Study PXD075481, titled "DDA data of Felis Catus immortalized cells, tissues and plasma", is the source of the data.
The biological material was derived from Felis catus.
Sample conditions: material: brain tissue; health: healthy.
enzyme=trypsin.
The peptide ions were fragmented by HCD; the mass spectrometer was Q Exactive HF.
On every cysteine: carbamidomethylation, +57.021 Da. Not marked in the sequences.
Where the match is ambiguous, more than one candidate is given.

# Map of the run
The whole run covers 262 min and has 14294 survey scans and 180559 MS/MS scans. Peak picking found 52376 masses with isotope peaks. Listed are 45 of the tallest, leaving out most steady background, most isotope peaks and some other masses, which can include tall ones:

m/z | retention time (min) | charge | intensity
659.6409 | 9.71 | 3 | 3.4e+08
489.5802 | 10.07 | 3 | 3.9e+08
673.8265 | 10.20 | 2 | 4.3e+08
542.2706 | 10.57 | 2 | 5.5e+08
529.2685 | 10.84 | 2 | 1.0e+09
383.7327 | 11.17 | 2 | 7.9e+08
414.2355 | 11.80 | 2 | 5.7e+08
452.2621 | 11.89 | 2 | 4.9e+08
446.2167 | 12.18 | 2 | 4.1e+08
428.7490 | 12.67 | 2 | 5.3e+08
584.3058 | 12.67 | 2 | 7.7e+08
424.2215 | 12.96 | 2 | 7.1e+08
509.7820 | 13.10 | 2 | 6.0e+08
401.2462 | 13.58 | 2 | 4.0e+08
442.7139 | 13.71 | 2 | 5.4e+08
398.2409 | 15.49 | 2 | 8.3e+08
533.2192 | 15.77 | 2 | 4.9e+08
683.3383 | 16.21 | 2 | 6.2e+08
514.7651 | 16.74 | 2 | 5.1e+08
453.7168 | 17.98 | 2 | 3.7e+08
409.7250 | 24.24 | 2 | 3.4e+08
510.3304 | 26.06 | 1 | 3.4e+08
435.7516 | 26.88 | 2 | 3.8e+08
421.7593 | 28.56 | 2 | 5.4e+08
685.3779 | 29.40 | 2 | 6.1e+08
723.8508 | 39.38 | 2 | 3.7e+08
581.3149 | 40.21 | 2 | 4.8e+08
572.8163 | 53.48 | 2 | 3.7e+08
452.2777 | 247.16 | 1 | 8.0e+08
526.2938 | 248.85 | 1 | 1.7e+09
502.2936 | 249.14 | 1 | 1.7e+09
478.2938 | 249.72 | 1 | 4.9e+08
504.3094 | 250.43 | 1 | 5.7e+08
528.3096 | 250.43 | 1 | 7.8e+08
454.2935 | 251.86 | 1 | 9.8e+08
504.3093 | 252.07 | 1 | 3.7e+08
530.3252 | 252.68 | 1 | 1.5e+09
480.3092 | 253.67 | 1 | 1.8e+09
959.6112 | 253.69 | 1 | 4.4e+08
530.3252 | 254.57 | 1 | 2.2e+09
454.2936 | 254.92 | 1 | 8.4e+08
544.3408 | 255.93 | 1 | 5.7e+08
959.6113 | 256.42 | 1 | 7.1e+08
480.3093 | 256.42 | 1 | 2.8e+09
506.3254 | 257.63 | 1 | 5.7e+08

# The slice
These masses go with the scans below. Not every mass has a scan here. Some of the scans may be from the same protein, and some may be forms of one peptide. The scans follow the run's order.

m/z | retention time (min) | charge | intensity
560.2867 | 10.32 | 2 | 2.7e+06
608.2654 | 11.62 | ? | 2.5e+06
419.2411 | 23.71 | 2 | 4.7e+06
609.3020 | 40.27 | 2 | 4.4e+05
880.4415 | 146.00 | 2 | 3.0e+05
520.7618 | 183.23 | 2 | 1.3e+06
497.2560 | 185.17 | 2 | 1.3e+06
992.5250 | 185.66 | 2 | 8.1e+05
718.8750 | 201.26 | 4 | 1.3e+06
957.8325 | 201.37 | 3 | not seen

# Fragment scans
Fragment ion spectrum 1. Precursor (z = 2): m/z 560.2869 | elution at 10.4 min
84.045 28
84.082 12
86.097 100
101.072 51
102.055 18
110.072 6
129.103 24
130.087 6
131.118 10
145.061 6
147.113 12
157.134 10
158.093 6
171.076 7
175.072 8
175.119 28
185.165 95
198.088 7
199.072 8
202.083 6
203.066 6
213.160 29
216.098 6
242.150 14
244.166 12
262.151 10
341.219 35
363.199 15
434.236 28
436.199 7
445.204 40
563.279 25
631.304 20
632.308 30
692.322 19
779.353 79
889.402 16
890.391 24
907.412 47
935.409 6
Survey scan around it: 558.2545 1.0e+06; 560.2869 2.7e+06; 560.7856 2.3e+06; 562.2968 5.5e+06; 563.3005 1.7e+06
Labelled peaks: y1 +R 175.119 | y2 +S 262.151 | y3 +T 363.199 | y4 +A 434.236 | y5 +E 563.279 | y6 +E 692.322 | y7 +S 779.353 | y8 +Q 907.412 | b2 +VL 213.160 | b3 +Q 341.219 | y1-NH3 158.093 | y8-H2O 889.402 | y8-NH3 890.391 | y8-H2O++ 445.204 | a2 185.165 | internal-QS-H2O 198.088 | internal-QS 216.098 | internal-LQ 242.150 | Imm-E-H2O 84.045 | Imm-L/I 86.097 | Imm-Q 101.072 | Imm-E 102.055
ID: VLQSEEATSR, 99%
Source protein: Cytoskeleton associated protein 4 (CKAP4, A0ABI7ZVG0)

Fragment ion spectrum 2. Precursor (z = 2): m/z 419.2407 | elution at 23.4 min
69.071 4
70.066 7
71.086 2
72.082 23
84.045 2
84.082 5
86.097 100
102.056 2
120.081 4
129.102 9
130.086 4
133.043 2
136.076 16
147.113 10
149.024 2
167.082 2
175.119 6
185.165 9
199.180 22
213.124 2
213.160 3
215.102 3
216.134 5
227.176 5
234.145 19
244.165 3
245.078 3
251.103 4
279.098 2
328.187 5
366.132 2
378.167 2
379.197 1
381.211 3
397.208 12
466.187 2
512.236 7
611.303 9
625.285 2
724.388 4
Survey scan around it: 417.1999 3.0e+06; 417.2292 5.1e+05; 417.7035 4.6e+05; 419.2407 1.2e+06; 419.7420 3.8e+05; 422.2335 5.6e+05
Labelled peaks: y1 +K 147.113 | y2 +S 234.145 | y3 +Y 397.208 | y4 +D 512.236 | y5 +V 611.303 | y6 +L 724.388 | b2 +IL 227.176 | y1-H2O 129.102 | y1-NH3 130.086 | y2-H2O 216.134 | y3-H2O 379.197 | a2 199.180 | internal-LV-CO 185.165 | internal-LV 213.160 | internal-VD 215.102 | internal-YS 251.103 | internal-DY 279.098 | internal-LVD 328.187 | internal-DYS 366.132 | internal-VDY 378.167 | Imm-V 72.082 | Imm-K-NH3 84.082 | Imm-L/I 86.097 | Imm-Y 136.076
ID: ILVDYSK, 99%
Source protein: Glucose-6-phosphate isomerase (GPI, A0ABI7XMM7)

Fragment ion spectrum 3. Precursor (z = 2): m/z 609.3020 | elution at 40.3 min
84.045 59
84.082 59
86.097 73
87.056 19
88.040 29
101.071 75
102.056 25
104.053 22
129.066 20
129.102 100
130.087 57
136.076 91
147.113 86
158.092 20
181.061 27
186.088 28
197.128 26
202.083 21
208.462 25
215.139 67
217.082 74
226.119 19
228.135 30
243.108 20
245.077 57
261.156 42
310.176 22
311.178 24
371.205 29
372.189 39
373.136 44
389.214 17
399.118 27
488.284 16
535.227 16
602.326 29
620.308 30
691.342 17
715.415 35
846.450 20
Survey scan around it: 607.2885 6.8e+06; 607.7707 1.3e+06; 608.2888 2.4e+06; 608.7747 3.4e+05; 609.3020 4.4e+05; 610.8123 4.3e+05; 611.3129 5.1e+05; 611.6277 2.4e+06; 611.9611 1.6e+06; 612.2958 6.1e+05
Labelled peaks: y1 +K 147.113 | b2 +NS 202.083 | y1-H2O 129.102 | y1-NH3 130.087 | a1 87.056 | Imm-E-H2O 84.045 | Imm-K-NH3 84.082 | Imm-L/I 86.097 | Imm-D 88.040 | Imm-Q 101.071 | Imm-E 102.056
ID: NSDALEALQEK, 60% / SGRNCGPNLNK with an M+1 precursor, 10% / something unlisted, 30%
Source protein: Cytoskeleton associated protein 4 (CKAP4, A0ABI7ZVG0), if the peptide is right

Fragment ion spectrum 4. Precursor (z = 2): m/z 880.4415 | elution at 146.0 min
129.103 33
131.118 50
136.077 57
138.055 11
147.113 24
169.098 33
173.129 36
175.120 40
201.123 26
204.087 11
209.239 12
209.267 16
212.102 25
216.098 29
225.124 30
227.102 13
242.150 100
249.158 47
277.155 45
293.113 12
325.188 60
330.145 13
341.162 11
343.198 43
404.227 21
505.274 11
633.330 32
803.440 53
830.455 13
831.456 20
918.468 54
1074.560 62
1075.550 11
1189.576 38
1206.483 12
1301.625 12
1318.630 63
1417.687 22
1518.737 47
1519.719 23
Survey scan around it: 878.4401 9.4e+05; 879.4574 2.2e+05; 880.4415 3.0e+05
Labelled peaks: y1 +R 175.120 | y4 +ASA 404.227 | y5 +T 505.274 | y6 +Q 633.330 | y8 +AV 803.440 | y9 +D 918.468 | y11 +GV 1074.560 | y12 +D 1189.576 | y13 +E 1318.630 | y14 +V 1417.687 | y15 +T 1518.737 | b2 +LQ 242.150 | b3 +T 343.198 | b2-NH3 225.124 | b3-H2O 325.188 | internal-TV-CO 173.129 | internal-TV 201.123
ID: LQTVEDGVDAVQTASAR, 99%
Source protein: Cytoskeleton associated protein 4 (CKAP4, A0ABI7ZVG0)

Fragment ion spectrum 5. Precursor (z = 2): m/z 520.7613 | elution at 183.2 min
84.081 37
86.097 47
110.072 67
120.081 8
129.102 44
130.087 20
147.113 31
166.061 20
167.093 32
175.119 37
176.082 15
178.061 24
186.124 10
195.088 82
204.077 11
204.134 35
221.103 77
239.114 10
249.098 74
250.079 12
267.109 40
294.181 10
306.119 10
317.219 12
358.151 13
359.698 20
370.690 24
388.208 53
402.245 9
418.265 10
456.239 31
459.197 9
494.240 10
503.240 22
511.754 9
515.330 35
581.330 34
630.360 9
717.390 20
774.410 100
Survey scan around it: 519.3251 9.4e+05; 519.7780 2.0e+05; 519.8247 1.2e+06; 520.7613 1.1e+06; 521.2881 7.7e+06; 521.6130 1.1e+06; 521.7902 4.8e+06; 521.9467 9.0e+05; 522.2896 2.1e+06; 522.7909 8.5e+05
Labelled peaks: y1 +R 175.119 | y3 +NL 402.245 | y4 +L 515.330 | y5 +D 630.360 | y6 +S 717.390 | y7 +G 774.410 | y8++ +H 456.239 | b2 +EH 267.109 | b2-H2O 249.098 | b3-H2O 306.119 | a2 239.114 | p-H2O++ 511.754 | internal-HG-CO 167.093 | internal-HG 195.088 | Imm-L/I 86.097 | Imm-H 110.072
ID: EHGSDLNLR, 99%
Source protein: Glucose-6-phosphate isomerase (GPI, A0ABI7XMM7)

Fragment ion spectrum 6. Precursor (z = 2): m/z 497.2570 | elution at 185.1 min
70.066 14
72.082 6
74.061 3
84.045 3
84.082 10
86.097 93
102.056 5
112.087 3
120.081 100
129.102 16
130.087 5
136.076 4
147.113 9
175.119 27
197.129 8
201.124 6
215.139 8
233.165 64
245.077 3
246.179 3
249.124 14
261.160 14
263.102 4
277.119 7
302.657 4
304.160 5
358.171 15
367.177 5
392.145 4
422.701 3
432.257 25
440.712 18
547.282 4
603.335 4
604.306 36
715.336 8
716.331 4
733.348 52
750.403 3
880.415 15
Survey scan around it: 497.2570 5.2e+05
Labelled peaks: y1 +R 175.119 | y2 +E 304.160 | y3 +K 432.257 | y4 +D 547.282 | y5 +G 604.306 | y5++ 302.657 | y6 +E 733.348 | y6++ 367.177 | y7 +F 880.415 | y7++ 440.712 | b2 +LF 261.160 | y6-H2O 715.336 | y6-H2O++ 358.171 | a2 233.165 | internal-FE-CO 249.124 | internal-FE 277.119 | Imm-E-H2O 84.045 | Imm-K-NH3 84.082 | Imm-L/I 86.097 | Imm-E 102.056 | Imm-R-NH3 112.087 | Imm-F 120.081
ID: LFEGDKER, 99%
Source protein: Glucose-6-phosphate isomerase (GPI, A0ABI7XMM7)

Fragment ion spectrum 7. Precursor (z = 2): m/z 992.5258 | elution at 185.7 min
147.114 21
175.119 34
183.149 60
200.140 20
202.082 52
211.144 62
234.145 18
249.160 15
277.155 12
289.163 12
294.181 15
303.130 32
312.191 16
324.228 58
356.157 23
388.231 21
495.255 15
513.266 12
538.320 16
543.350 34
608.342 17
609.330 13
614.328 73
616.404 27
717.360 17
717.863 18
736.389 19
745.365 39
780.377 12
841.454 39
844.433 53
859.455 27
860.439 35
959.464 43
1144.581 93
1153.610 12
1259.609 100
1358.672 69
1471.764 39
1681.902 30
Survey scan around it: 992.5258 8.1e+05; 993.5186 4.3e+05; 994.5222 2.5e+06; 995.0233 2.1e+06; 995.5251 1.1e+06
Labelled peaks: y1 +R 175.119 | y2 +N 289.163 | y3 +V 388.231 | y5 +PE 614.328 | y6 +M 745.365 | y7 +V 844.433 | y8 +D 959.464 | y10 +GK 1144.581 | y11 +D 1259.609 | y12 +V 1358.672 | y13 +L 1471.764 | y13++ 736.389 | y15 +PI 1681.902 | y15++ 841.454 | b2 +SN 202.082 | b3 +T 303.130 | b5 +PI 513.266 | b5-H2O 495.255 | b6-H2O 608.342 | b6-NH3 609.330 | internal-PI-CO 183.149 | internal-PI 211.144 | internal-TPI-H2O 294.181 | internal-TPI 312.191 | internal-PIL 324.228
ID: SNTPILVDGKDVMPEVNR, 99%
Source protein: Glucose-6-phosphate isomerase (GPI, A0ABI7XMM7)

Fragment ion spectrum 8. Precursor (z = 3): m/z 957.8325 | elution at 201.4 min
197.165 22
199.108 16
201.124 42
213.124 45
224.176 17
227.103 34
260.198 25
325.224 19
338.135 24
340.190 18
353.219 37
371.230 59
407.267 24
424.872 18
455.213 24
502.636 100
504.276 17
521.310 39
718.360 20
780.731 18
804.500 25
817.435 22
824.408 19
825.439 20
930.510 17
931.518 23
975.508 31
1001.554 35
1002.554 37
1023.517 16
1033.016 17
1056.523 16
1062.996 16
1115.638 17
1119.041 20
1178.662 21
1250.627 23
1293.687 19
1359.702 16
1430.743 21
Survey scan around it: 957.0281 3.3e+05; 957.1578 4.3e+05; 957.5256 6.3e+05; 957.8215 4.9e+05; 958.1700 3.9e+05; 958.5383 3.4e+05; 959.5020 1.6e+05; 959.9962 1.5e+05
Labelled peaks: y2 +IK 260.198 | y3 +F 407.267 | y4 +N 521.310 | y7 +GLI 804.500 | y11 1178.662 | y12 +D 1293.687 | y13 +H 1430.743 | y20++ 1023.517 | y24++ 1250.627 | b3 +KIE 371.230 | b7 825.439 | b10 +GSS 1056.523 | b22++ 1119.041 | y9-H2O 1002.554 | b2-H2O 224.176 | b3-H2O 353.219 | internal-EP-CO 199.108 | internal-VT 201.124 | internal-EP 227.103 | internal-IEP 340.190 | internal-PELD 455.213
ID: KIEPELDGSSPVTSHDASTN(deam)GLINFIK with an M+1 precursor, 90%
Source protein: Glucose-6-phosphate isomerase (GPI, A0ABI7XMM7)

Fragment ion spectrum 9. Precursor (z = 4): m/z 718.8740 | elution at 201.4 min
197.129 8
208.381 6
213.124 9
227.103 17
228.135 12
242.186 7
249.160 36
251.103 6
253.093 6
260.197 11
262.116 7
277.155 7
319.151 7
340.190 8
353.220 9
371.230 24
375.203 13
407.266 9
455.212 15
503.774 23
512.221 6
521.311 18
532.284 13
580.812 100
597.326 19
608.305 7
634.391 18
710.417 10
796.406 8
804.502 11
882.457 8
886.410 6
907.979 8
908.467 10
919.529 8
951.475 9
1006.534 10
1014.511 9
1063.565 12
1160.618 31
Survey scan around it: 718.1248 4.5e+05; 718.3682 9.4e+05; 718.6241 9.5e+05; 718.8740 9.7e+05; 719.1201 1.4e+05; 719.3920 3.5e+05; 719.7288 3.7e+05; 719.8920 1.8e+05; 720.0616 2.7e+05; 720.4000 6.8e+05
Labelled peaks: y2 +IK 260.197 | y3 +F 407.266 | y4 +N 521.311 | y5 +I 634.391 | y7 +GL 804.502 | y8 +N(deam) 919.529 | y17++ 907.979 | y18++ +S 951.475 | b2 +KI 242.186 | b3 +E 371.230 | b5 +PE 597.326 | b6 +L 710.417 | b8 +DG 882.457 | y11-H2O++ 580.812 | y20-H2O++ 1014.511 | b3-H2O 353.220 | internal-PV 197.129 | internal-EP 227.103 | internal-IN 228.135 | internal-HD 253.093 | internal-IEP 340.190 | internal-INF 375.203 | internal-PELD 455.212
ID: KIEPELDGSSPVTSHDASTN(deam)GLINFIK with an M+2 precursor, 85% / something unlisted, 15%
Source protein: Glucose-6-phosphate isomerase (GPI, A0ABI7XMM7)

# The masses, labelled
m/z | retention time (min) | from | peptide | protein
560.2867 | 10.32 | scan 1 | VLQSEEATSR | CKAP4
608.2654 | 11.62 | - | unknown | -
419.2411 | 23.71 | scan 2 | ILVDYSK | GPI
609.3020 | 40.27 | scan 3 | NSDALEALQEK (uncertain) | CKAP4, if the peptide is right
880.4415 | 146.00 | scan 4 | LQTVEDGVDAVQTASAR | CKAP4
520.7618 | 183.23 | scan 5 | EHGSDLNLR | GPI
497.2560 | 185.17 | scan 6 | LFEGDKER | GPI
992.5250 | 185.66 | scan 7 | SNTPILVDGKDVMPEVNR | GPI
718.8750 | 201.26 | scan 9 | KIEPELDGSSPVTSHDASTN(deam)GLINFIK with an M+2 precursor | GPI
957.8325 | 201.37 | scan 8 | KIEPELDGSSPVTSHDASTN(deam)GLINFIK with an M+1 precursor | GPI

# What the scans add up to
- Scans 1 and 4: 2 peptides of Cytoskeleton associated protein 4 (CKAP4, A0ABI7ZVG0). These scans cover residues 341-350 and 397-413 of its 586 residues. Scan 3 may belong here too.
- Scans 2, 5, 6, 7, 8 and 9: 5 peptides of Glucose-6-phosphate isomerase (GPI, A0ABI7XMM7). These scans cover residues 99-107, 109-116, 131-137, 187-204 and 604-630 of its 638 residues.